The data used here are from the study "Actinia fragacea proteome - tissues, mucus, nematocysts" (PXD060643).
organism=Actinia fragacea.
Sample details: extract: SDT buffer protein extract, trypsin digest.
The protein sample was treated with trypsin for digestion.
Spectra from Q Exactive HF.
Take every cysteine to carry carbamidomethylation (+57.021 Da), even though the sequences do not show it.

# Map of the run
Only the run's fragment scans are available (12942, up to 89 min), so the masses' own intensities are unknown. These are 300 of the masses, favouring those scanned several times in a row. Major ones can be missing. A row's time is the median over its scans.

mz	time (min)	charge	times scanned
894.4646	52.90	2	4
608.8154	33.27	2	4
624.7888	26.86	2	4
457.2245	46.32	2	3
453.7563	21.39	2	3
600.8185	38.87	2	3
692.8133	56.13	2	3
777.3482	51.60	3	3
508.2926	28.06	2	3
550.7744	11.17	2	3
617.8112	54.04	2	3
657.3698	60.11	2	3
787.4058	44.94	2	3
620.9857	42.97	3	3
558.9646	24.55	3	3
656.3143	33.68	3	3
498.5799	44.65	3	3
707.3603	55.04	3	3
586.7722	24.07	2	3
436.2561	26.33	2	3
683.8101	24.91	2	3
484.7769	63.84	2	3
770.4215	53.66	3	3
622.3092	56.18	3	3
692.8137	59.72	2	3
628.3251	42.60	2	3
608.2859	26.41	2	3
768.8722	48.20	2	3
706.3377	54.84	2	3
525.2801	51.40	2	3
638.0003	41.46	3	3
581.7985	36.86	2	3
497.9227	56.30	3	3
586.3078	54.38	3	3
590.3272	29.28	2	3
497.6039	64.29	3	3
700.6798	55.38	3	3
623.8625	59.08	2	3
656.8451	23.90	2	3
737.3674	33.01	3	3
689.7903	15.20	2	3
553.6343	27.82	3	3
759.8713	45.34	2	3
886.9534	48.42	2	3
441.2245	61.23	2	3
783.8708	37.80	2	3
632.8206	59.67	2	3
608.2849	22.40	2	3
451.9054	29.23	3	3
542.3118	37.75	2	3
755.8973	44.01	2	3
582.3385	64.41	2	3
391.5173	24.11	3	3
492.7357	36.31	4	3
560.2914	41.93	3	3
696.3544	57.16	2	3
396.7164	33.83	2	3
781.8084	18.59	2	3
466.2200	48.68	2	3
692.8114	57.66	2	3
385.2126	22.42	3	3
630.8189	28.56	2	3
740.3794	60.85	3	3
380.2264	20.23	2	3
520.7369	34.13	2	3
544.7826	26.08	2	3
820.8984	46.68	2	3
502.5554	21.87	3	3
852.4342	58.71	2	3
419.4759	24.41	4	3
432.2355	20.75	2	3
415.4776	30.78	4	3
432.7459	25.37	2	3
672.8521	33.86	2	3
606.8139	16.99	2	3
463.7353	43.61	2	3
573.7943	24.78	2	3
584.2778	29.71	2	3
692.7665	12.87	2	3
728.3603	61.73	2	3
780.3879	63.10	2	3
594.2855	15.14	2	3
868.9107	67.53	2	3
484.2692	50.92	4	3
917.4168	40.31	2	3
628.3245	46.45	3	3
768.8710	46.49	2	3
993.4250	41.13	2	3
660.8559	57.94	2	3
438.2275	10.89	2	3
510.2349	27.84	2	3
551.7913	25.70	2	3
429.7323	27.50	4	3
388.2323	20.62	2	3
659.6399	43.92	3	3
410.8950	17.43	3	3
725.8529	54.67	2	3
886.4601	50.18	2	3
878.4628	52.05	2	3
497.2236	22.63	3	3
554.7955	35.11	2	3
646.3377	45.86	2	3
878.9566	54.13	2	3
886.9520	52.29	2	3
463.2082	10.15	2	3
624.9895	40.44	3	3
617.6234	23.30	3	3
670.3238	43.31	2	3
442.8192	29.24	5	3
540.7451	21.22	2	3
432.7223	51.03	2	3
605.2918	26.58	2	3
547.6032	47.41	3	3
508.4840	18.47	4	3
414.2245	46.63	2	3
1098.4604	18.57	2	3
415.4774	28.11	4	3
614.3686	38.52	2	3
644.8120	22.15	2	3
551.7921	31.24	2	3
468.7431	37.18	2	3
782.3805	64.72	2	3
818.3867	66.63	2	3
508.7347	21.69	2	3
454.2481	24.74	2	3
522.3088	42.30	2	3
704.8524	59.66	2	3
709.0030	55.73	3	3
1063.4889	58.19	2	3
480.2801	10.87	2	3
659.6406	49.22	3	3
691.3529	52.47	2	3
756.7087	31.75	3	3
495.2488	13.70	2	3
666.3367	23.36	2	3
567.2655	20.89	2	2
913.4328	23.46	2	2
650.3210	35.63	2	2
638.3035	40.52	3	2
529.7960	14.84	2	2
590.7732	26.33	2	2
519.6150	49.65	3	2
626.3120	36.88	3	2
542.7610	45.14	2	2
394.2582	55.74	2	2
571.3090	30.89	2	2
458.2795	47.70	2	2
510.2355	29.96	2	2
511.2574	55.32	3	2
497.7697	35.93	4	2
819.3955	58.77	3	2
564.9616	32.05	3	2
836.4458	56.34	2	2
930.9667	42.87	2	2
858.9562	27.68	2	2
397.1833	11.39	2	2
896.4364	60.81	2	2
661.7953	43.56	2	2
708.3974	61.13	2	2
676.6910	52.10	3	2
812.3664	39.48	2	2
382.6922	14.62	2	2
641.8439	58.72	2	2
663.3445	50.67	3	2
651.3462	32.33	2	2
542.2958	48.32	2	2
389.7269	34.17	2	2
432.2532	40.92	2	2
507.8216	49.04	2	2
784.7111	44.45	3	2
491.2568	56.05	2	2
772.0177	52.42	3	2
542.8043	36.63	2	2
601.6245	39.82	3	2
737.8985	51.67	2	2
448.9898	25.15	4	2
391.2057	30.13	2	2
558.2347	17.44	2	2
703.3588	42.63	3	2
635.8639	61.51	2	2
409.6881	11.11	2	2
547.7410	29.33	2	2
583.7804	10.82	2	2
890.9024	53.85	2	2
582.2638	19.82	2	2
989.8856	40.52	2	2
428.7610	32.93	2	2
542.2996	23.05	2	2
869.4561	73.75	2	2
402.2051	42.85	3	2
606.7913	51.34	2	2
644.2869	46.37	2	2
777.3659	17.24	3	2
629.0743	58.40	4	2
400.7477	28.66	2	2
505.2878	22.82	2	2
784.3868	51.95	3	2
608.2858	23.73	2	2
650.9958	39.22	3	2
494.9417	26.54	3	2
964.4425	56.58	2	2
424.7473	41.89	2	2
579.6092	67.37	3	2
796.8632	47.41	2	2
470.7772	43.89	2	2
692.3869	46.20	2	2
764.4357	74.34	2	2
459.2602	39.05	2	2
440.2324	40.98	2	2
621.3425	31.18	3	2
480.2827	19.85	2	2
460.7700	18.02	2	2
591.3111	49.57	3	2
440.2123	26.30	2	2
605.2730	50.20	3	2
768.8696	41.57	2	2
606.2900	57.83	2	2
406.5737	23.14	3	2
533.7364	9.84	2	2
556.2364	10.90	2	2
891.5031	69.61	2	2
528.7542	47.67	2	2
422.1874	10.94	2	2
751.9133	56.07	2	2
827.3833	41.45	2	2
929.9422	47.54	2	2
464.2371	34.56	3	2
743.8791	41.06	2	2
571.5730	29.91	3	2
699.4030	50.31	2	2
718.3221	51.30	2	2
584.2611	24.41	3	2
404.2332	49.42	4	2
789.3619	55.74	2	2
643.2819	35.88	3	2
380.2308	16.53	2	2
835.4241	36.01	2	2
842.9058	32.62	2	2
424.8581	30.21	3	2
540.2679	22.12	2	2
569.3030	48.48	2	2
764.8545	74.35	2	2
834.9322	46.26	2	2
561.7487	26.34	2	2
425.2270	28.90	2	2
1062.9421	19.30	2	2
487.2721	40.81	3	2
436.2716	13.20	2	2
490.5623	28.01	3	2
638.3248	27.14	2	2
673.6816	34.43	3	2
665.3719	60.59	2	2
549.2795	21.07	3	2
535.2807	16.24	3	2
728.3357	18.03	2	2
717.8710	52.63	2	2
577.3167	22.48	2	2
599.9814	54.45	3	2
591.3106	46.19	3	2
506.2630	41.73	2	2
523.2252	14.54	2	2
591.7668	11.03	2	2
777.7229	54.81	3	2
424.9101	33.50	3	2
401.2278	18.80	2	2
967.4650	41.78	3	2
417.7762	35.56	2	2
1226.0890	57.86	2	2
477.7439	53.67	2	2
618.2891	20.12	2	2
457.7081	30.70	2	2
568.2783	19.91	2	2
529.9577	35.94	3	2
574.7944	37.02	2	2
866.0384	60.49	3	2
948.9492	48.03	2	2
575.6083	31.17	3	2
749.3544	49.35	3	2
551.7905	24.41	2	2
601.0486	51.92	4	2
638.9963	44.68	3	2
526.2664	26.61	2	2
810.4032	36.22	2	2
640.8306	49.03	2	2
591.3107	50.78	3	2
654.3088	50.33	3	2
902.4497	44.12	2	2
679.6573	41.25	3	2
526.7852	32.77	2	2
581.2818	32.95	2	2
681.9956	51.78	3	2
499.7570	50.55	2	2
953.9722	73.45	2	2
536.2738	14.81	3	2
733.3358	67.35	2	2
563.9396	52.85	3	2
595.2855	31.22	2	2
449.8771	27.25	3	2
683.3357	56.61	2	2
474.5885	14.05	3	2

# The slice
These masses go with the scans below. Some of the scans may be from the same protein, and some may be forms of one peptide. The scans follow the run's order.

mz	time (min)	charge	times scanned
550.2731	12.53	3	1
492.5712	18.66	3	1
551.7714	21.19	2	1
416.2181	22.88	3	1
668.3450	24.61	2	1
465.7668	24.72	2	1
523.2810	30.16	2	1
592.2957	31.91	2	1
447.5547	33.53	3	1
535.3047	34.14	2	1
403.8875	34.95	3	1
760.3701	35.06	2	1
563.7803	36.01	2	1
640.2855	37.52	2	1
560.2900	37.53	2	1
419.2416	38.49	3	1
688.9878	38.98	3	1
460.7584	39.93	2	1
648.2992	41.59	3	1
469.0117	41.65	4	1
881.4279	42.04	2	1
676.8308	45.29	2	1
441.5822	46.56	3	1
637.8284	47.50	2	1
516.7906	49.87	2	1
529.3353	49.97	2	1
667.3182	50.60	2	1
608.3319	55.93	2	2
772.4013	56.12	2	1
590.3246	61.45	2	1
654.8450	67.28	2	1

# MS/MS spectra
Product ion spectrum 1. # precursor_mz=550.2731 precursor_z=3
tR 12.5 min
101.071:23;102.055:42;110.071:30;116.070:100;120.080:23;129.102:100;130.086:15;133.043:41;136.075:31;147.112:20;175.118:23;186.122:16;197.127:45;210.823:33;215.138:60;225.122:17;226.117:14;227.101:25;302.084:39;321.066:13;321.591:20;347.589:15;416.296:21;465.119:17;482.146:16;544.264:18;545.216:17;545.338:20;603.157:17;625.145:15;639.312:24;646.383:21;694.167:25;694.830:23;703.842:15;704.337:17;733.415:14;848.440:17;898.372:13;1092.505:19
Best candidate: ELEGKDEDSTEIRK, 99%
Protein: Major antigen-like (LOC116302483, A0A6P8IMP2, Actinia tenebrosa)
Fragment ions: 129.102 is y1-H2O; 215.138 is a2; 102.055 is a1; 639.312 is y11^2; 694.830 is y12-H2O^2; 416.296 is y3; 646.383 is y5; 147.112 is y1; 545.338 is y4; 1092.505 is y9; 544.264 is parent-H2O^3; 225.122 is b2-H2O; 848.440 is y7; 703.842 is y12^2; 130.086 is y1-NH3; 733.415 is y6; 898.372 is b8-H2O

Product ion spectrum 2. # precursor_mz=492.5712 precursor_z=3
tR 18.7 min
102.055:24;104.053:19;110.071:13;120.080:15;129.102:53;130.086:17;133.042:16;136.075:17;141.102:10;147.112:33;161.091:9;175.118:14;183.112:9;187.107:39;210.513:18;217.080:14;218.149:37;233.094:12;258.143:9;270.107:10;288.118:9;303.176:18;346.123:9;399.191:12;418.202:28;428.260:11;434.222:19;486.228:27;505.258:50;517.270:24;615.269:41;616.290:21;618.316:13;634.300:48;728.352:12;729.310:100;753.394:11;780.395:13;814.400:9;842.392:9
Best candidate: DRVDENIEASEAK, 99%
Protein: Major antigen-like (LOC116302483, A0A6P8IMP2, Actinia tenebrosa)
Fragment ions: 729.310 is b6; 129.102 is y1-H2O; 505.258 is y5; 634.300 is y6; 615.269 is b5; 218.149 is y2; 147.112 is y1; 486.228 is b4; 102.055 is E immonium; 616.290 is y6-H2O; 434.222 is y4; 130.086 is y1-NH3; 217.080 is internal SE; 270.107 is internal EAS-H2O; 814.400 is a7; 842.392 is b7; 288.118 is internal EAS

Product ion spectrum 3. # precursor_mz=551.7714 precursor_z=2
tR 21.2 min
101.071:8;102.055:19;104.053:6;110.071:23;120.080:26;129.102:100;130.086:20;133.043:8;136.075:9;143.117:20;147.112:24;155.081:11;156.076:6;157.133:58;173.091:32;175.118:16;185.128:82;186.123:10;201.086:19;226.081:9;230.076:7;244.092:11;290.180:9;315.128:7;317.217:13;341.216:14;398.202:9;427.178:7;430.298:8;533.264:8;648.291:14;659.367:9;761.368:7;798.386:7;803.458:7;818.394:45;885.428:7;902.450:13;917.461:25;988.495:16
Best candidate: AENENDLGIK, 99%
Protein: Major antigen-like (LOC116302483, A0A6P8IMP2, Actinia tenebrosa)
Fragment ions: 129.102 is y1-H2O; 173.091 is a2; 147.112 is y1; 130.086 is y1-NH3; 102.055 is E immonium; 201.086 is b2; 902.450 is y8; 317.217 is y3; 659.367 is y6; 430.298 is y4; 885.428 is y8-NH3; 315.128 is b3

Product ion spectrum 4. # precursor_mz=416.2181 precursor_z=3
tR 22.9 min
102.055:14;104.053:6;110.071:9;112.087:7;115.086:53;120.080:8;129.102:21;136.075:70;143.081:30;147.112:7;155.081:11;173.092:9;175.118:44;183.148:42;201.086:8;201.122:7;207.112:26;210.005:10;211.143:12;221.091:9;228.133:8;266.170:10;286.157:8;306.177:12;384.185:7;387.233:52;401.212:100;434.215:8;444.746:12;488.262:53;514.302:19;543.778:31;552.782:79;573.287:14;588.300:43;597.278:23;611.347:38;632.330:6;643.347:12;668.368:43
Best candidate: AAESDLESLRR, 99%
Protein: Major antigen-like (LOC116302483, A0A6P8IMP2, Actinia tenebrosa)
Fragment ions: 552.782 is y9^2; 488.262 is y8^2; 115.086 is a2; 387.233 is y6^2; 175.118 is y1; 588.300 is y10^2; 543.778 is y9-H2O^2; 143.081 is b2; 514.302 is y4-NH3; 102.055 is E immonium; 643.347 is y5-NH3; 444.746 is y7^2; 266.170 is y4^2; 173.092 is internal AE-CO; 201.086 is internal AE; 201.122 is internal SL; 112.087 is R-NH3 immonium

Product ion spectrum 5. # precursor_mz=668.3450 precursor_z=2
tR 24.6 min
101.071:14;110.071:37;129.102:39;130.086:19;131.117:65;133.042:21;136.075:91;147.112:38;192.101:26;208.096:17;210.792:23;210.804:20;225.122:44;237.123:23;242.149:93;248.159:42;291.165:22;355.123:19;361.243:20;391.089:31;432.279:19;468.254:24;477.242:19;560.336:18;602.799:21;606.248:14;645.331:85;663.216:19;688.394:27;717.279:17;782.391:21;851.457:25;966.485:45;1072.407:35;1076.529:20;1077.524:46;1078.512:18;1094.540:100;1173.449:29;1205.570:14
Best candidate: LQQDYQQAITK, 90%
Protein: Prefoldin subunit 6-like (LOC116308233, A0A6P8J478, Actinia tenebrosa)
Fragment ions: 1094.540 is y9; 242.149 is b2; 136.075 is Y immonium; 1077.524 is y9-NH3; 966.485 is y8; 225.122 is b2-NH3; 248.159 is y2; 129.102 is y1-H2O; 147.112 is y1; 688.394 is y6; 851.457 is y7; 602.799 is y10-H2O^2; 361.243 is y3; 1076.529 is y9-H2O; 432.279 is y4; 130.086 is y1-NH3; 560.336 is y5; 101.071 is Q immonium; 1205.570 is y10-NH3

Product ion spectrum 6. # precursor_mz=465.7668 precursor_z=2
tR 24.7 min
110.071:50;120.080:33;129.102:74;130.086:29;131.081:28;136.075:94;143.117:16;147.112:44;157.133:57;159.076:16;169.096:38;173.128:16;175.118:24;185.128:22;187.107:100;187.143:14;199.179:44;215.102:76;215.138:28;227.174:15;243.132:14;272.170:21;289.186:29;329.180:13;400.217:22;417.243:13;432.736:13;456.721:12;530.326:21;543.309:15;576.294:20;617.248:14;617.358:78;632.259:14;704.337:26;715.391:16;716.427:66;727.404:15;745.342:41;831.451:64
Best candidate: VDVSLQAAK, 99%
Protein: Pyruvate dehydrogenase E1 component subunit beta (LOC116303270, A0A6P8IP33, Actinia tenebrosa)
Fragment ions: 187.107 is a2; 617.358 is y6; 215.102 is b2; 129.102 is y1-H2O; 716.427 is y7; 831.451 is y8; 147.112 is y1; 289.186 is y3; 130.086 is y1-NH3; 400.217 is y4-NH3; 530.326 is y5; 417.243 is y4; 329.180 is internal SLQ

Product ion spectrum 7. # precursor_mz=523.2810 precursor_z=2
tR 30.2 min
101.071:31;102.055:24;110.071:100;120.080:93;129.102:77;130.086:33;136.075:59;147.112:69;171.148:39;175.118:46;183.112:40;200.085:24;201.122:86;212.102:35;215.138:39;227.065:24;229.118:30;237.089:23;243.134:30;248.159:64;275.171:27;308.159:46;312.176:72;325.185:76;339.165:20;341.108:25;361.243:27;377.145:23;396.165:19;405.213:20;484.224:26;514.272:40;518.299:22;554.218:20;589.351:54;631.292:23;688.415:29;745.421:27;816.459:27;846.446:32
Best candidate: QDNVDLLTK, 99%
Protein: Major antigen-like (LOC116302483, A0A6P8IMP2, Actinia tenebrosa)
Fragment ions: 129.102 is y1-H2O; 147.112 is y1; 248.159 is y2; 589.351 is y5; 514.272 is parent-H2O^2; 130.086 is y1-NH3; 101.071 is a1; 688.415 is y6; 361.243 is y3; 341.108 is b3-NH3; 227.065 is b2-NH3; 554.218 is b5-H2O

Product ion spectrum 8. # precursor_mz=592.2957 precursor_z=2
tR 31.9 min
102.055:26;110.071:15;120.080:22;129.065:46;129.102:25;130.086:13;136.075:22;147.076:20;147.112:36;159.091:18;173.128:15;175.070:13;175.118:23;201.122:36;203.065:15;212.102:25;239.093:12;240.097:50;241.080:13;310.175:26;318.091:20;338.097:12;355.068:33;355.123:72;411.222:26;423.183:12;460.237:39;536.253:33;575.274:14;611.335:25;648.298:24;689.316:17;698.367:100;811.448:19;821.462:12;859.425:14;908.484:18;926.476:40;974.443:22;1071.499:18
Best candidate: EQDISSLTYK, 99%
Protein: Major antigen-like (LOC116302483, A0A6P8IMP2, Actinia tenebrosa)
Fragment ions: 698.367 is y6; 355.123 is b3-H2O; 240.097 is b2-H2O; 926.476 is y8; 147.112 is y1; 201.122 is internal IS; 411.222 is y3; 102.055 is a1; 310.175 is y2; 611.335 is y5; 129.102 is y1-H2O; 136.075 is Y immonium; 147.076 is internal SS-CO; 811.448 is y7; 173.128 is internal IS-CO; 175.070 is internal SS; 241.080 is b2-NH3; 130.086 is y1-NH3

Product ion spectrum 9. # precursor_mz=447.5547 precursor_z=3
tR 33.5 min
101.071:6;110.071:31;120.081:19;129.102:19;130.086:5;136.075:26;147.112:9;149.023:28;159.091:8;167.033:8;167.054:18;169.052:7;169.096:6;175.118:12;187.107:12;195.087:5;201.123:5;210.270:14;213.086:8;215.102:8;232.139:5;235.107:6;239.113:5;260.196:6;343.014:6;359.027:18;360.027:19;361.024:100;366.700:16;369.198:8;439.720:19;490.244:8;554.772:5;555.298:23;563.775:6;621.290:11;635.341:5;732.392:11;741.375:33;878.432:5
Best candidate: VDFTHWSVHGR, 99%
Protein: Uncharacterized protein LOC116294985 (LOC116294985, A0A6P8I0Y9, Actinia tenebrosa)
Fragment ions: 741.375 is y6; 110.071 is H immonium; 555.298 is y5; 439.720 is y7^2; 120.081 is F immonium; 187.107 is a2; 175.118 is y1; 621.290 is y10^2; 369.198 is y3; 159.091 is W immonium; 490.244 is y8^2; 215.102 is b2; 563.775 is y9^2; 232.139 is y2; 554.772 is y9-H2O^2; 878.432 is y7

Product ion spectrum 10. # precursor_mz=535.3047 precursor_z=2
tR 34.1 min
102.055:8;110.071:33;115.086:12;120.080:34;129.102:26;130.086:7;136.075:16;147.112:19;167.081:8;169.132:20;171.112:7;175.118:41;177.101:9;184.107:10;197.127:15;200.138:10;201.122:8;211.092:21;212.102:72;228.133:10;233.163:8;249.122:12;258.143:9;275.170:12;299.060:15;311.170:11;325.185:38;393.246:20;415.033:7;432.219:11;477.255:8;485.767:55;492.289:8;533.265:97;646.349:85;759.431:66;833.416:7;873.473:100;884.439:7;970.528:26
Best candidate: VPNLLTQER, 99%
Protein: hydroxyisourate hydrolase (LOC116300288, A0A6P8I8T9, Actinia tenebrosa)
Fragment ions: 873.473 is y7; 533.265 is y4; 646.349 is y5; 212.102 is internal PN; 759.431 is y6; 485.767 is y8^2; 175.118 is y1; 325.185 is internal PNL; 970.528 is y8; 169.132 is a2; 197.127 is b2; 432.219 is y3; 311.170 is b3; 184.107 is internal PN-CO; 200.138 is internal NL-CO; 228.133 is internal NL; 102.055 is E immonium; 477.255 is y8-NH3^2

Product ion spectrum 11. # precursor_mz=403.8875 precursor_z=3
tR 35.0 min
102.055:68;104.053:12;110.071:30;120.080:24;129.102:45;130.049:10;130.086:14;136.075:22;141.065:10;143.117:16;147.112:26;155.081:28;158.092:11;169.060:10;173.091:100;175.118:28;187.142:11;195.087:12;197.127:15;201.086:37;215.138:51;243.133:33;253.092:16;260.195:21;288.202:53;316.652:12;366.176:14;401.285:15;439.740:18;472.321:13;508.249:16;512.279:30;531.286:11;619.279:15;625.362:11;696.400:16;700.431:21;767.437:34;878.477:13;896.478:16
Best candidate: AELEAAIHDLK, 99%
Protein: Major antigen-like (LOC116302483, A0A6P8IMP2, Actinia tenebrosa)
Fragment ions: 173.091 is a2; 102.055 is E immonium; 129.102 is y1-H2O; 201.086 is b2; 767.437 is y7; 110.071 is H immonium; 512.279 is y4; 147.112 is y1; 260.195 is y2; 439.740 is y8-H2O^2; 696.400 is y6; 896.478 is y8; 366.176 is internal IHD; 130.086 is y1-NH3; 625.362 is y5

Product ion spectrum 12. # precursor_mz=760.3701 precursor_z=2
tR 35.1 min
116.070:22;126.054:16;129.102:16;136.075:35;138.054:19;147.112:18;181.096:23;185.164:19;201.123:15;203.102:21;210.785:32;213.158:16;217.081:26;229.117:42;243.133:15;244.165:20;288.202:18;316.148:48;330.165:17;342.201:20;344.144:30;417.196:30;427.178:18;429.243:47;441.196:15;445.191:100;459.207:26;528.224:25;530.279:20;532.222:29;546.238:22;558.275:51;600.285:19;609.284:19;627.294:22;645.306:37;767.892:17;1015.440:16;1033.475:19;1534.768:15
Best candidate: no confident match

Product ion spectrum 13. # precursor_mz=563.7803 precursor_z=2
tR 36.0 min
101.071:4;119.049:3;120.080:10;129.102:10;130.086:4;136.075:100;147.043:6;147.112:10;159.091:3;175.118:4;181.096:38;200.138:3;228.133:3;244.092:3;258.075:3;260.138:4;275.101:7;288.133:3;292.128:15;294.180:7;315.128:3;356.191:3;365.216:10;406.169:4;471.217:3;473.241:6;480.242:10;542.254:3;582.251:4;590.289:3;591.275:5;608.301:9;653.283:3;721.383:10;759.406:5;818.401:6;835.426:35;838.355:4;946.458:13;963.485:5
Best candidate: YQNLQDAFK, 99%
Protein: Uncharacterized protein LOC116300823 (LOC116300823, A0A6P8IFX5, Actinia tenebrosa)
Fragment ions: 136.075 is Y immonium; 835.426 is y7; 292.128 is b2; 946.458 is y8-NH3; 120.080 is F immonium; 365.216 is y3; 129.102 is y1-H2O; 147.112 is y1; 480.242 is y4; 721.383 is y6; 608.301 is y5; 294.180 is y2; 275.101 is b2-NH3; 473.241 is y8-H2O^2; 818.401 is y7-NH3; 591.275 is y5-NH3; 963.485 is y8; 406.169 is b3; 130.086 is y1-NH3; 101.071 is Q immonium; 244.092 is internal QD; 315.128 is internal QDA; 471.217 is internal NLQD; 228.133 is internal NL; 356.191 is internal QNL; 200.138 is internal NL-CO; 590.289 is y5-H2O

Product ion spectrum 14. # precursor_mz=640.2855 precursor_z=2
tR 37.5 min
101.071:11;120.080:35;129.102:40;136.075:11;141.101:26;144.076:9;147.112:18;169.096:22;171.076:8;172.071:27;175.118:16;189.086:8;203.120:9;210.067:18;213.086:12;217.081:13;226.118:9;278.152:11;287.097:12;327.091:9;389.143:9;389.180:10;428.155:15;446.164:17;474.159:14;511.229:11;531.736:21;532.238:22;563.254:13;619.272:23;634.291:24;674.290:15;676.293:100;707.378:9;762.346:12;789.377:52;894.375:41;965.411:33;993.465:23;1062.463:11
Best candidate: NGDGFIGPDEMK, 99%
Protein: Calmodulin-like (LOC116300054, A0A6P8IDX1, Actinia tenebrosa)
Fragment ions: 676.293 is y6; 789.377 is y7; 129.102 is y1-H2O; 120.080 is F immonium; 172.071 is b2; 619.272 is y5; 993.465 is y9; 147.112 is y1; 474.159 is b5-NH3; 213.086 is internal PD; 287.097 is b3; 278.152 is y2; 389.180 is y3-H2O; 144.076 is a2; 327.091 is b4-NH3

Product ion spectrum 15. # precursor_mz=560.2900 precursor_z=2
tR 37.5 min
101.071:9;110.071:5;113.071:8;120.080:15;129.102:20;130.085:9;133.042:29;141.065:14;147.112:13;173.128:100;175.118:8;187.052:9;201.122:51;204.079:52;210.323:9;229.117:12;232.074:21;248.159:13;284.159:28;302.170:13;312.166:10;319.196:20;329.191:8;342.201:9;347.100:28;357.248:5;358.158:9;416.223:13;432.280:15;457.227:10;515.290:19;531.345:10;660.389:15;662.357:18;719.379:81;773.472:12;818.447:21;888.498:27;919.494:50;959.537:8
Best candidate: CADLEVLATK, 99%
Protein: Propionyl-CoA carboxylase beta chain, mitochondrial (LOC116286817, A0A6P8H929, Actinia tenebrosa)
Fragment ions: 204.079 is a2; 133.042 is a1; 347.100 is b3; 888.498 is y8; 232.074 is b2; 129.102 is y1-H2O; 319.196 is y3; 660.389 is y6; 432.280 is y4; 147.112 is y1; 248.159 is y2; 302.170 is y3-NH3; 773.472 is y7; 531.345 is y5; 457.227 is internal DLEV; 342.201 is internal LEV; 358.158 is internal DLE; 130.085 is y1-NH3; 959.537 is y9

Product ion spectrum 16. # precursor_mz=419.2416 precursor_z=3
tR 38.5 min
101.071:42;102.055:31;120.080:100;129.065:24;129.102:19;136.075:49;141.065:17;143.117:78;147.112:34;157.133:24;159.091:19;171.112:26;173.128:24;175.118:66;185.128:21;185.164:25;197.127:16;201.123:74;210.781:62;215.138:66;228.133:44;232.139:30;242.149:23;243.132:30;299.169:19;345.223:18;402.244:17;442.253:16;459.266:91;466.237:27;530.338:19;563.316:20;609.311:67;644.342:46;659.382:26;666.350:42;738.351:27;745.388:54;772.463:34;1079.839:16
Best candidate: GAVAIVTGGAGGIGR, 99%
Protein: 15-hydroxyprostaglandin dehydrogenase [NAD(+)] (LOC116289813, A0A6P8H836, Actinia tenebrosa)
Fragment ions: 459.266 is y5; 175.118 is y1; 745.388 is y9; 644.342 is y8; 228.133 is b3; 101.071 is a2; 232.139 is y2; 129.065 is b2; 242.149 is internal AVA; 299.169 is b4; 345.223 is y3; 402.244 is y4

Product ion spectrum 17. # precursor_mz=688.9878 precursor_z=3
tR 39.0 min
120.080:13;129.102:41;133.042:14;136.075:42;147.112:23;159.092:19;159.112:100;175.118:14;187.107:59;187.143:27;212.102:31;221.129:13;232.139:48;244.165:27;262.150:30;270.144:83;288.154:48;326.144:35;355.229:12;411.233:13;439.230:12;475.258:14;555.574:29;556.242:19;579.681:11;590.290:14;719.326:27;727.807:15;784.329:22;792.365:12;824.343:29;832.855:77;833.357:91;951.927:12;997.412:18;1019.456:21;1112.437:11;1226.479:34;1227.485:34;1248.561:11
Best candidate: SVTLPNNLNDYDEDKDGR, 99%
Protein: Uncharacterized protein LOC116306956 (LOC116306956, A0A6P8J6W2, Actinia tenebrosa)
Fragment ions: 159.112 is a2; 833.357 is y14^2 isotope; 270.144 is b3-H2O; 832.855 is y14^2; 187.107 is b2; 232.139 is y2; 288.154 is b3; 136.075 is Y immonium; 326.144 is internal PNN; 1227.485 is y10 isotope; 1226.479 is y10; 212.102 is internal PN; 824.343 is y14-NH3^2; 719.326 is y6; 784.329 is y13^2; 997.412 is y8; 475.258 is y4; 590.290 is y5; 175.118 is y1; 439.230 is internal LPNN; 1112.437 is y9

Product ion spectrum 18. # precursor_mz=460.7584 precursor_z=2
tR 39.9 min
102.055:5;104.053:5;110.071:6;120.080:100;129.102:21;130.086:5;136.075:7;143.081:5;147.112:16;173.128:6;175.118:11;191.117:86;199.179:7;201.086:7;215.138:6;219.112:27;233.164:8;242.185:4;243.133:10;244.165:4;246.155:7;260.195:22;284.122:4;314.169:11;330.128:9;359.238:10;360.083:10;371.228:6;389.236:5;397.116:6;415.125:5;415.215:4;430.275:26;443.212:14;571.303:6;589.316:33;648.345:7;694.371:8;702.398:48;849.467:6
Best candidate: AFLEAELK, 99%
Protein: Tropomyosin-2-like (LOC116287308, A0A6P8H2K8, Actinia tenebrosa)
Fragment ions: 120.080 is F immonium; 191.117 is a2; 702.398 is y6; 589.316 is y5; 219.112 is b2; 260.195 is y2; 129.102 is y1-H2O; 147.112 is y1; 443.212 is internal LEAE; 314.169 is internal LEA; 243.133 is internal LE; 330.128 is internal EAE; 201.086 is internal EA; 371.228 is y3-H2O; 215.138 is internal LE-CO; 571.303 is y5-H2O; 849.467 is y7; 389.236 is y3; 130.086 is y1-NH3; 102.055 is E immonium; 242.185 is y2-H2O

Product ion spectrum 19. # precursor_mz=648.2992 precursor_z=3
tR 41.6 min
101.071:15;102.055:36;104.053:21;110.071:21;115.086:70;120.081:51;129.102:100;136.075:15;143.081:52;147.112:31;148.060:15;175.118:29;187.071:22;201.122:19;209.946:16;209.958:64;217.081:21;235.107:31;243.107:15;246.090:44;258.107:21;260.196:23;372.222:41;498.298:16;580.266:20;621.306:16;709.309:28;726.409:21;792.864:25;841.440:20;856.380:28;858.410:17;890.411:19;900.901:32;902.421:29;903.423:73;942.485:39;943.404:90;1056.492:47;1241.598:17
Best candidate: AADTNNDGKISFEEFER, 99%
Protein: Calmodulin-like (LOC116300054, A0A6P8IDX1, Actinia tenebrosa)
Fragment ions: 943.404 is y7; 115.086 is a2; 143.081 is b2; 120.081 is F immonium; 1056.492 is y8; 102.055 is E immonium; 900.901 is y15^2; 235.107 is internal SF; 175.118 is y1; 856.380 is y6; 709.309 is y5; 792.864 is y13^2; 187.071 is internal AD; 217.081 is internal DT; 258.107 is b3; 580.266 is y4; 201.122 is internal IS; 1241.598 is y10; 621.306 is y10^2

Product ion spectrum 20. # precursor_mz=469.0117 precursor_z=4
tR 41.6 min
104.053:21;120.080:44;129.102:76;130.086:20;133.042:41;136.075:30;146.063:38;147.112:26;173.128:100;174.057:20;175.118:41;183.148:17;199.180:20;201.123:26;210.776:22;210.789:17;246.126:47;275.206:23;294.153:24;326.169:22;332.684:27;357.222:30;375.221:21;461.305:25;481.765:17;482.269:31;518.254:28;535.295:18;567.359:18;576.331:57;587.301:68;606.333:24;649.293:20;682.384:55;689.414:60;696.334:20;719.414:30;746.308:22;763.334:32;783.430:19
Best candidate: SIRPLDTQCIIDSVKK, 99%
Protein: Pyruvate dehydrogenase E1 component subunit beta (LOC116303270, A0A6P8IP33, Actinia tenebrosa)
Fragment ions: 173.128 is a2; 129.102 is y1-H2O; 689.414 is y6; 576.331 is y5; 682.384 is b6; 133.042 is C(cam) immonium; 482.269 is internal RPLD; 357.222 is b3; 147.112 is y1; 201.123 is b2; 461.305 is y4; 275.206 is y2; 326.169 is internal PLD; 130.086 is y1-NH3; 783.430 is b7; 567.359 is b5; 481.765 is y8^2
Another precursor seems to contribute: LNHVAIAVPDLDK/3 at m/z 468.93, with 375.221 is y3; 535.295 is b5; 587.301 is y5; 719.414 is b7

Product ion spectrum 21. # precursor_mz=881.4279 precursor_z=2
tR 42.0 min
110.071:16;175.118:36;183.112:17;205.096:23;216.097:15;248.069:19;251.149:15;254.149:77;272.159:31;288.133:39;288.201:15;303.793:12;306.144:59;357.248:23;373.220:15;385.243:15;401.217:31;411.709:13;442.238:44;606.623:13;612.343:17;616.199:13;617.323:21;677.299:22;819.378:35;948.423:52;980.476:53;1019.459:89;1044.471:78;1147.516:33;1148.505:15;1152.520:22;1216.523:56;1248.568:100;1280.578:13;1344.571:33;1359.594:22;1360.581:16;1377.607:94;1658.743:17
Best candidate: LSAIETQAESDEAEIR, 99%
Protein: Major antigen-like (LOC116302483, A0A6P8IMP2, Actinia tenebrosa)
Fragment ions: 1248.568 is y11; 1377.607 is y12; 1019.459 is y9; 254.149 is b3-H2O; 948.423 is y8; 175.118 is y1; 819.378 is y7; 1147.516 is y10; 272.159 is b3; 357.248 is a4; 1359.594 is y12-H2O; 617.323 is y5; 183.112 is b2-H2O; 1360.581 is y12-NH3; 288.201 is y2; 385.243 is b4

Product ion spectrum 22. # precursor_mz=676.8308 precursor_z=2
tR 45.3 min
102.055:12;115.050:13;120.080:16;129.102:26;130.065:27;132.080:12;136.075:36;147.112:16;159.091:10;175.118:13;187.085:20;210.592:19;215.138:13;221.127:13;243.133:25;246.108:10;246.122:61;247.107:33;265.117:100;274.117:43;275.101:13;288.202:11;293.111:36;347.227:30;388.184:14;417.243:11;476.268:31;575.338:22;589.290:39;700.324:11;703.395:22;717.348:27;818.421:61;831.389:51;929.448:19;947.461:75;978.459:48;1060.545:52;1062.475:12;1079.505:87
Best candidate: EYLEDQVESLK, 99%
Protein: Major antigen-like (LOC116302483, A0A6P8IMP2, Actinia tenebrosa)
Fragment ions: 265.117 is a2; 947.461 is y8; 818.421 is y7; 1060.545 is y9; 136.075 is Y immonium; 293.111 is b2; 476.268 is y4; 347.227 is y3; 129.102 is y1-H2O; 243.133 is internal LE; 703.395 is y6; 575.338 is y5; 929.448 is y8-H2O; 147.112 is y1; 388.184 is b3-H2O; 215.138 is internal LE-CO; 275.101 is b2-H2O; 102.055 is a1

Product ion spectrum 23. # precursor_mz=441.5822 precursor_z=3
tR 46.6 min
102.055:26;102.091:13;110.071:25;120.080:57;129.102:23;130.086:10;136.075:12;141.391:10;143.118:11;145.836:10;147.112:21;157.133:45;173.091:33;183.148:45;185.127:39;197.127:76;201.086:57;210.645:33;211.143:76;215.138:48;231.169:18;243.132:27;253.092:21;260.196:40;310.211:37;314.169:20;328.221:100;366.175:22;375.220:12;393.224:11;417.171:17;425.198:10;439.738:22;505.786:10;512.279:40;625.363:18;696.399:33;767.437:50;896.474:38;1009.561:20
Compared with scan 11, the neutral mass is about 113.08 Da heavier. The peaks in common include that scan's y1, y2, y4, y5, y6, y7 and y8. Shifted by that mass: that scan's b2 to 314.169 (b3 here).
Best candidate: IAELEAAIHDLK, 99%
Protein: Major antigen-like (LOC116302483, A0A6P8IMP2, Actinia tenebrosa)
Fragment ions: 767.437 is y7; 157.133 is a2; 512.279 is y4; 260.196 is y2; 185.127 is b2; 896.474 is y8; 696.399 is y6; 102.055 is E immonium; 110.071 is H immonium; 129.102 is y1-H2O; 366.175 is internal IHD; 439.738 is y8-H2O^2; 147.112 is y1; 1009.561 is y9; 314.169 is b3; 625.363 is y5; 375.220 is y3; 393.224 is internal AAIH; 130.086 is y1-NH3

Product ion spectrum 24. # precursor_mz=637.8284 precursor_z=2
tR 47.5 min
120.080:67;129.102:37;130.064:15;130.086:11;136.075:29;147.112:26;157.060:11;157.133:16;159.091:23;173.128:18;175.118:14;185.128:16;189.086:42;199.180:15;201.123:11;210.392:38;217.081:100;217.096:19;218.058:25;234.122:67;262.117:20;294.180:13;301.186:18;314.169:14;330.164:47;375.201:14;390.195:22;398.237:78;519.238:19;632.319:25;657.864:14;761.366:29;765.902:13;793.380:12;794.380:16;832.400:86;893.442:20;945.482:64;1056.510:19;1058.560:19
Best candidate: SEILAELENEK, 99%
Protein: Major antigen-like (LOC116302483, A0A6P8IMP2, Actinia tenebrosa)
Fragment ions: 217.081 is b2; 832.400 is y7; 945.482 is y8; 330.164 is b3; 189.086 is a2; 129.102 is y1-H2O; 761.366 is y6; 147.112 is y1; 632.319 is y5; 390.195 is y3; 519.238 is y4; 1058.560 is y9; 157.133 is internal LA-CO; 185.128 is internal LA; 314.169 is internal LAE; 130.086 is y1-NH3

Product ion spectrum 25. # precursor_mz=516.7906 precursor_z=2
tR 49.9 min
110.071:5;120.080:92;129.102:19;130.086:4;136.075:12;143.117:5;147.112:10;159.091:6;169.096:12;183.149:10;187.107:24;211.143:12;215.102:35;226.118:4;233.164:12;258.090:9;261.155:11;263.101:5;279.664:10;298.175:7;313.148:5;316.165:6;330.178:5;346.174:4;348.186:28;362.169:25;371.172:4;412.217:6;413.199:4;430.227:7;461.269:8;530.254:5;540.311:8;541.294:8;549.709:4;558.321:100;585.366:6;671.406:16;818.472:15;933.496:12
Best candidate: VDFLPLSNK, 99%
Protein: Propionyl-CoA carboxylase beta chain, mitochondrial (LOC116286817, A0A6P8H929, Actinia tenebrosa)
Fragment ions: 558.321 is y5; 120.080 is F immonium; 215.102 is b2; 348.186 is y3; 362.169 is b3; 187.107 is a2; 129.102 is y1-H2O; 671.406 is y6; 818.472 is y7; 933.496 is y8; 211.143 is internal LP; 261.155 is y2; 147.112 is y1; 183.149 is internal LP-CO; 279.664 is y5^2; 540.311 is y5-H2O; 541.294 is y5-NH3; 461.269 is y4; 298.175 is internal PLS; 412.217 is internal PLSN; 263.101 is internal DF; 330.178 is y3-H2O; 130.086 is y1-NH3

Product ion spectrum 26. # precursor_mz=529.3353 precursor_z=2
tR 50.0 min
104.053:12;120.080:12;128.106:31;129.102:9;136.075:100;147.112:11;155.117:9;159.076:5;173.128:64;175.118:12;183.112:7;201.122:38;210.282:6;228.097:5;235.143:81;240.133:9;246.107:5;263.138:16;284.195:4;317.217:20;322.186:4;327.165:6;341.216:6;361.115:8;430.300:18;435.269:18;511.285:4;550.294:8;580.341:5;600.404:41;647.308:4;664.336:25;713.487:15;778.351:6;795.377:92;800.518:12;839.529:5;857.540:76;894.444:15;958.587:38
Best candidate: VTGSIGLLGIK, 99%
Protein: Uncharacterized protein LOC116294985 (LOC116294985, A0A6P8I0Y9, Actinia tenebrosa)
Fragment ions: 857.540 is y9; 173.128 is a2; 600.404 is y6; 201.122 is b2; 958.587 is y10; 317.217 is y3; 430.300 is y4; 713.487 is y7; 800.518 is y8; 147.112 is y1; 240.133 is b3-H2O; 129.102 is y1-H2O; 183.112 is b2-H2O; 341.216 is internal GLLG; 327.165 is b4-H2O; 839.529 is y9-H2O; 246.107 is internal TGS; 159.076 is internal TG; 228.097 is internal TGS-H2O; 284.195 is internal IGL

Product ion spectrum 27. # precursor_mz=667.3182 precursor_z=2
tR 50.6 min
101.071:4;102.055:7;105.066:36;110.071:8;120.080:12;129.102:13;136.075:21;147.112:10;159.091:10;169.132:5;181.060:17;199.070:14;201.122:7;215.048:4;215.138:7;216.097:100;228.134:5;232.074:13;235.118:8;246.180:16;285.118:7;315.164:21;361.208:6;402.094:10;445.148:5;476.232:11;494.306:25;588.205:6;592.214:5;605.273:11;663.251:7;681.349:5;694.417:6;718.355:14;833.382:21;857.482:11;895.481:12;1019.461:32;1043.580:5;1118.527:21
Best candidate: SQVWDLEDDVK, 99%
Protein: Major antigen-like (LOC116302483, A0A6P8IMP2, Actinia tenebrosa)
Fragment ions: 216.097 is b2; 1019.461 is y8; 833.382 is y7; 1118.527 is y9; 315.164 is b3; 246.180 is y2; 199.070 is b2-NH3; 718.355 is y6; 129.102 is y1-H2O; 476.232 is y4; 605.273 is y5; 159.091 is W immonium; 147.112 is y1; 102.055 is E immonium; 361.208 is y3; 228.134 is internal QV; 101.071 is Q immonium

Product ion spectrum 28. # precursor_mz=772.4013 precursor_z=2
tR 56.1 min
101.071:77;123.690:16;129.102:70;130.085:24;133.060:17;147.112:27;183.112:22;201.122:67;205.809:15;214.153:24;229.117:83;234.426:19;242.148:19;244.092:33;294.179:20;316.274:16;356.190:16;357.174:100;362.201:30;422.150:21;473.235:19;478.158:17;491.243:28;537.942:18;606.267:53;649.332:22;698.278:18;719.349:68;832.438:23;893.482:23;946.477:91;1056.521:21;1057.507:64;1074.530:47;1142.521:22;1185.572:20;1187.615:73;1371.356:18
Best candidate: LDQLQNLLDETNK, 99%
Protein: Major antigen-like (LOC116302483, A0A6P8IMP2, Actinia tenebrosa)
Fragment ions: 357.174 is b3; 946.477 is y8; 229.117 is b2; 101.071 is Q immonium; 1187.615 is y10; 129.102 is y1-H2O; 719.349 is y6; 201.122 is a2; 1057.507 is y9-NH3; 606.267 is y5; 1074.530 is y9; 244.092 is internal DQ; 362.201 is y3; 491.243 is y4; 147.112 is y1; 130.085 is y1-NH3; 214.153 is internal QL-CO; 832.438 is y7; 649.332 is y11-H2O^2; 1056.521 is y9-H2O; 242.148 is internal QL; 473.235 is y4-H2O; 356.190 is internal LQN

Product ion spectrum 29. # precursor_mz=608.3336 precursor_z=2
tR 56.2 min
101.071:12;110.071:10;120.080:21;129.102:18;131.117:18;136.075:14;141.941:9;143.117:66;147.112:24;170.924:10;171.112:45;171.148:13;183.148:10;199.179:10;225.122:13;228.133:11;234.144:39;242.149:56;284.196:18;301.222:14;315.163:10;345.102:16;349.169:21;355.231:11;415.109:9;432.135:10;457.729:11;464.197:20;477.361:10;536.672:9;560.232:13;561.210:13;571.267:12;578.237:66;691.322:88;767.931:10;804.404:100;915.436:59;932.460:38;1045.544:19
Best candidate: GLLQLINDDSK, 99%
Protein: 15-hydroxyprostaglandin dehydrogenase [NAD(+)] (LOC116289813, A0A6P8H836, Actinia tenebrosa)
Fragment ions: 804.404 is y7; 691.322 is y6; 143.117 is a2; 578.237 is y5; 915.436 is y8-NH3; 242.149 is internal LQ; 171.112 is b2; 234.144 is y2; 932.460 is y8; 147.112 is y1; 349.169 is y3; 464.197 is y4; 1045.544 is y9; 284.196 is b3; 129.102 is y1-H2O; 345.102 is internal NDD; 560.232 is y5-H2O; 561.210 is y5-NH3; 101.071 is Q immonium; 355.231 is internal LLQ; 228.133 is internal IN; 457.729 is y8-H2O^2; 432.135 is internal NDDS

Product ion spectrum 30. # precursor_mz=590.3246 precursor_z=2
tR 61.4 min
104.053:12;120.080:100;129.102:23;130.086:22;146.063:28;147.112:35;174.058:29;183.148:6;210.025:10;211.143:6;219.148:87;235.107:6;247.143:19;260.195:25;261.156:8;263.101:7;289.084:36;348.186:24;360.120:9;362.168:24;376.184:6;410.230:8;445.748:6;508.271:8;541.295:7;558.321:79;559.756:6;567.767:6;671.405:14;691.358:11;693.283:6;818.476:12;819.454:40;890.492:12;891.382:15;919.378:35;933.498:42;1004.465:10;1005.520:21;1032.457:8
Relative to scan 25, the neutral mass is about 147.07 Da heavier. Recurring here: that scan's y1, y2, y3, y5, y6, y7 and y8. Shifted by that mass: scan 25's b2 to 362.168 (b3 here).
Best candidate: FVDFLPLSNK, 99%
Protein: Propionyl-CoA carboxylase beta chain, mitochondrial (LOC116286817, A0A6P8H929, Actinia tenebrosa)
Fragment ions: 120.080 is F immonium; 219.148 is a2; 558.321 is y5; 933.498 is y8; 147.112 is y1; 362.168 is b3; 348.186 is y3; 129.102 is y1-H2O; 130.086 is y1-NH3; 247.143 is b2; 671.405 is y6; 818.476 is y7; 261.156 is y2; 508.271 is y9-NH3^2; 541.295 is y5-NH3; 263.101 is internal DF; 235.107 is internal DF-CO; 376.184 is internal DFL; 211.143 is internal LP; 183.148 is internal LP-CO

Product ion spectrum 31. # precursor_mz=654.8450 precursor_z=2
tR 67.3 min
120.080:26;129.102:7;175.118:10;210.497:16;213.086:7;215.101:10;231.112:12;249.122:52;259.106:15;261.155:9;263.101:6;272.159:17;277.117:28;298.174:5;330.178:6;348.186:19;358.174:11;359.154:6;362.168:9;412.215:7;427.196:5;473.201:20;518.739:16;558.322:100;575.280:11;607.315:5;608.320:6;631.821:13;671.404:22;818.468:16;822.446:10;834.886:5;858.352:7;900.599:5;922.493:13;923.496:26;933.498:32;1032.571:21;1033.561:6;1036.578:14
Compared with scan 30, this peptide measures about 129.04 Da heavier. The peaks in common include that scan's y2, y3, y5, y6, y7 and y8.
Best candidate: EFVDFLPLSNK, 99%
Protein: Propionyl-CoA carboxylase beta chain, mitochondrial (LOC116286817, A0A6P8H929, Actinia tenebrosa)
Fragment ions: 558.322 is y5; 249.122 is a2; 933.498 is y8; 277.117 is b2; 120.080 is F immonium; 671.404 is y6; 1032.571 is y9; 473.201 is b4-H2O; 348.186 is y3; 818.468 is y7; 259.106 is b2-H2O; 358.174 is b3-H2O; 215.101 is internal VD; 362.168 is internal FVD; 261.155 is y2; 412.215 is internal PLSN; 129.102 is y1-H2O; 330.178 is y3-H2O; 263.101 is internal DF; 298.174 is internal PLS

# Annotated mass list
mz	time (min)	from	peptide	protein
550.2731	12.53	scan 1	ELEGKDEDSTEIRK	Major antigen-like (A0A6P8IMP2)
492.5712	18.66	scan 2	DRVDENIEASEAK	Major antigen-like (A0A6P8IMP2)
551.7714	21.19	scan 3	AENENDLGIK	Major antigen-like (A0A6P8IMP2)
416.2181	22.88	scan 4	AAESDLESLRR	Major antigen-like (A0A6P8IMP2)
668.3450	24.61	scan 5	LQQDYQQAITK	Prefoldin subunit 6-like (A0A6P8J478)
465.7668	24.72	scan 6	VDVSLQAAK	Pyruvate dehydrogenase E1 component subunit beta (A0A6P8IP33)
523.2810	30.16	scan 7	QDNVDLLTK	Major antigen-like (A0A6P8IMP2)
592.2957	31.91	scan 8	EQDISSLTYK	Major antigen-like (A0A6P8IMP2)
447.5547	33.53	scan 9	VDFTHWSVHGR	Uncharacterized protein LOC116294985 (A0A6P8I0Y9)
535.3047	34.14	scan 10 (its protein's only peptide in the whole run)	VPNLLTQER	hydroxyisourate hydrolase (A0A6P8I8T9) (rests on one peptide)
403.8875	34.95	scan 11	AELEAAIHDLK	Major antigen-like (A0A6P8IMP2)
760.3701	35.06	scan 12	unlabelled	-
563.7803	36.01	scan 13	YQNLQDAFK	Uncharacterized protein LOC116300823 (A0A6P8IFX5)
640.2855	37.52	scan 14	NGDGFIGPDEMK	Calmodulin-like (A0A6P8IDX1)
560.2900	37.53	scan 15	CADLEVLATK	Propionyl-CoA carboxylase beta chain, mitochondrial (A0A6P8H929)
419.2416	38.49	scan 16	GAVAIVTGGAGGIGR	15-hydroxyprostaglandin dehydrogenase [NAD(+)] (A0A6P8H836)
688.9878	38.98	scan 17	SVTLPNNLNDYDEDKDGR	Uncharacterized protein LOC116306956 (A0A6P8J6W2)
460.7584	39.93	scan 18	AFLEAELK	Tropomyosin-2-like (A0A6P8H2K8)
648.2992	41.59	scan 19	AADTNNDGKISFEEFER	Calmodulin-like (A0A6P8IDX1)
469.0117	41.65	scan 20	SIRPLDTQCIIDSVKK	Pyruvate dehydrogenase E1 component subunit beta (A0A6P8IP33)
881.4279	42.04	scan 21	LSAIETQAESDEAEIR	Major antigen-like (A0A6P8IMP2)
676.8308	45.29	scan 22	EYLEDQVESLK	Major antigen-like (A0A6P8IMP2)
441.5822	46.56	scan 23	IAELEAAIHDLK	Major antigen-like (A0A6P8IMP2)
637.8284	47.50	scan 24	SEILAELENEK	Major antigen-like (A0A6P8IMP2)
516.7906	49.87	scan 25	VDFLPLSNK	Propionyl-CoA carboxylase beta chain, mitochondrial (A0A6P8H929)
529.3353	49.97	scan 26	VTGSIGLLGIK	Uncharacterized protein LOC116294985 (A0A6P8I0Y9)
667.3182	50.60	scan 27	SQVWDLEDDVK	Major antigen-like (A0A6P8IMP2)
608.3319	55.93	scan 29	GLLQLINDDSK	15-hydroxyprostaglandin dehydrogenase [NAD(+)] (A0A6P8H836)
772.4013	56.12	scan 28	LDQLQNLLDETNK	Major antigen-like (A0A6P8IMP2)
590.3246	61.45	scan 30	FVDFLPLSNK	Propionyl-CoA carboxylase beta chain, mitochondrial (A0A6P8H929)
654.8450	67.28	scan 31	EFVDFLPLSNK	Propionyl-CoA carboxylase beta chain, mitochondrial (A0A6P8H929)

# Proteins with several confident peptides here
- Scans 1, 2, 3, 4, 7, 8, 11, 21, 22, 23, 24, 27 and 28: 13 peptides of Major antigen-like (LOC116302483, A0A6P8IMP2, Actinia tenebrosa). These scans cover residues 533-543, 900-913, 954-962, 1022-1032, 1062-1073, 1080-1089, 1316-1331, 1387-1397, 2243-2253, 2259-2271, 2765-2774 and 2950-2962 of its 3012 residues.
- Scans 6 and 20: 2 peptides of Pyruvate dehydrogenase E1 component subunit beta (LOC116303270, A0A6P8IP33, Actinia tenebrosa). These scans cover residues 251-259 and 275-290 of its 365 residues.
- Scans 9 and 26: 2 peptides of Uncharacterized protein LOC116294985 (LOC116294985, A0A6P8I0Y9, Actinia tenebrosa). These scans cover residues 268-278 and 899-909 of its 1095 residues.
- Scans 14 and 19: 2 peptides of Calmodulin-like (LOC116300054, A0A6P8IDX1, Actinia tenebrosa). These scans cover residues 96-107 and 132-148 of its 155 residues.
- Scans 15, 25, 30 and 31: 4 peptides of Propionyl-CoA carboxylase beta chain, mitochondrial (LOC116286817, A0A6P8H929, Actinia tenebrosa). These scans cover residues 281-291 and 463-472 of its 486 residues.
- Scans 16 and 29: 2 peptides of 15-hydroxyprostaglandin dehydrogenase [NAD(+)] (LOC116289813, A0A6P8H836, Actinia tenebrosa). These scans cover residues 5-19 and 211-221 of its 244 residues.